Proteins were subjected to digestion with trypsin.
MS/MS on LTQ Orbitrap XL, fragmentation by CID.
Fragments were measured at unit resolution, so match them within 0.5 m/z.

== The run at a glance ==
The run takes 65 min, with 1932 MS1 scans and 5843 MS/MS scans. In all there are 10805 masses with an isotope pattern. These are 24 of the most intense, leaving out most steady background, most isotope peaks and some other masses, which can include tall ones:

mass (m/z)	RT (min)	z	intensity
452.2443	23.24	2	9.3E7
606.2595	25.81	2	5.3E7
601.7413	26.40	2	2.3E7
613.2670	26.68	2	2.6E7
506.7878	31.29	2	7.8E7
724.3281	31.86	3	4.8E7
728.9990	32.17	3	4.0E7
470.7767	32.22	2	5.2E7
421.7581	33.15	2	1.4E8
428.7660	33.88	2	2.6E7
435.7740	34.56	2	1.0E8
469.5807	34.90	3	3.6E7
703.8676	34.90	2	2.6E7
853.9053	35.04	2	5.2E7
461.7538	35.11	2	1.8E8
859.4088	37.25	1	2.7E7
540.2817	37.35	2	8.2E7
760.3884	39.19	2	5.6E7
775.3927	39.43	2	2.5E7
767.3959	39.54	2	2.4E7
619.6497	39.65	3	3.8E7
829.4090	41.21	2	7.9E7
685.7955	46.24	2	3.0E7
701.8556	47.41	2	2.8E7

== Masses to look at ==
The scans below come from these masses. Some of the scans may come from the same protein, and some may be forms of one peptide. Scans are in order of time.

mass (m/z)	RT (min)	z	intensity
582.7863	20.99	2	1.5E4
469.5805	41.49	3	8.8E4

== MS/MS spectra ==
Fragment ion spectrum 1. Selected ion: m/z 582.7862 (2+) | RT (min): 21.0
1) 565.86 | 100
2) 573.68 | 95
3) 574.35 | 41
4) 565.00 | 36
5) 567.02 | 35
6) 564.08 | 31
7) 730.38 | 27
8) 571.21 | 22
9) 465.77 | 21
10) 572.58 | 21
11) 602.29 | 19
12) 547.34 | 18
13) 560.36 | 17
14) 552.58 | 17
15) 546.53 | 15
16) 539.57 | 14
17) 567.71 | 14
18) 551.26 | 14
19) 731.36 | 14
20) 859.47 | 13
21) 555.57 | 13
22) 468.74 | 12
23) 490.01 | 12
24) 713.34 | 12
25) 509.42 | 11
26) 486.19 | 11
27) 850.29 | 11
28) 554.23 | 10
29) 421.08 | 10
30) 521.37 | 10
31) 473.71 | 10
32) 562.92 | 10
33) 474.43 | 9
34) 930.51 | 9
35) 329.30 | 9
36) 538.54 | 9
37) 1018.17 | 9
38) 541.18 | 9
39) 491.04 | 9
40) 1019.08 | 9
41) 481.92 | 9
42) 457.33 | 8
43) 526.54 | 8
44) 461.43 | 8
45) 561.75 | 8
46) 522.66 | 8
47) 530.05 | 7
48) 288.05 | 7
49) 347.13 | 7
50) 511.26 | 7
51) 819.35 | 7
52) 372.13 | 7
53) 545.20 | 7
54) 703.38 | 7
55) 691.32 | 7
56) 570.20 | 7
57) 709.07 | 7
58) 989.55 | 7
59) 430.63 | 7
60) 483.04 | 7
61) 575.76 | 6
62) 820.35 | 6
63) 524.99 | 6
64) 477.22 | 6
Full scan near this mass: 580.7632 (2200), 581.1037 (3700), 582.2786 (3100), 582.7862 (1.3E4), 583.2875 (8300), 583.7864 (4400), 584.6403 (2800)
Leading candidate: FSAEQQQQAK (99%)
Explained peaks: 288.05: b3-H2O, 465.77: y8(2+), 474.43: y4, 509.42: y9(2+), 545.20: b5-H2O, 573.68: precursor-H2O(2+), 602.29: y5, 691.32: b6, 713.34: y6-NH3, 730.38: y6, 731.36: y6 iso1, 819.35: b7, 859.47: y7, 930.51: y8

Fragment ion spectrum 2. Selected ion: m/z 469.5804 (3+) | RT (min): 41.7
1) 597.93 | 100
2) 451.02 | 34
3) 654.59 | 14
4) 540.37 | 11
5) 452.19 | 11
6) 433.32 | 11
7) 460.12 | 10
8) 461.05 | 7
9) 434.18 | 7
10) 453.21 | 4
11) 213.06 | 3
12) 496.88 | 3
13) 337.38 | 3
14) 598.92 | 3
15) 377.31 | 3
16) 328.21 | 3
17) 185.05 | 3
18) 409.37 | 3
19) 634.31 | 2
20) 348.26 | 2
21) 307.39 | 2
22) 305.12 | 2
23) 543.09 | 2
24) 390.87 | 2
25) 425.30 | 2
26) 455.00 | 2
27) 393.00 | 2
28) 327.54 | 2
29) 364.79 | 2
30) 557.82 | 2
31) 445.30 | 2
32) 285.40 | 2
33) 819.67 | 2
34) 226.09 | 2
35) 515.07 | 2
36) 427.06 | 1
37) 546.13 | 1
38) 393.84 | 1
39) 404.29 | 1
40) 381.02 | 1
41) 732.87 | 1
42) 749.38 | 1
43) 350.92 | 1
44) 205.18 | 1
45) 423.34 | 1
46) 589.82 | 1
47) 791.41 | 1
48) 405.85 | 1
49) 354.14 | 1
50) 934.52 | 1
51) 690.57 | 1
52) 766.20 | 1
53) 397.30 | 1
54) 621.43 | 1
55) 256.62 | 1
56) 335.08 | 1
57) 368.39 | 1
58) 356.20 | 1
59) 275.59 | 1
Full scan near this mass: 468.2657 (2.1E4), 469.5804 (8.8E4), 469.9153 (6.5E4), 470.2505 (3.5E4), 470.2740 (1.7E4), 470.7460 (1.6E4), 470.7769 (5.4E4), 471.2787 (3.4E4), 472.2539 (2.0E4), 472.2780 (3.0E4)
Leading candidate: GKVPANWNMYVK (90%)
Explained peaks: 377.31: b7(2+), 409.37: y3, 451.02: y11(3+), 540.37: y4, 654.59: y5

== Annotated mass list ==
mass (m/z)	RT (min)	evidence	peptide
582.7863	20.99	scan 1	FSAEQQQQAK
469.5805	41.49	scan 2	GKVPANWNMYVK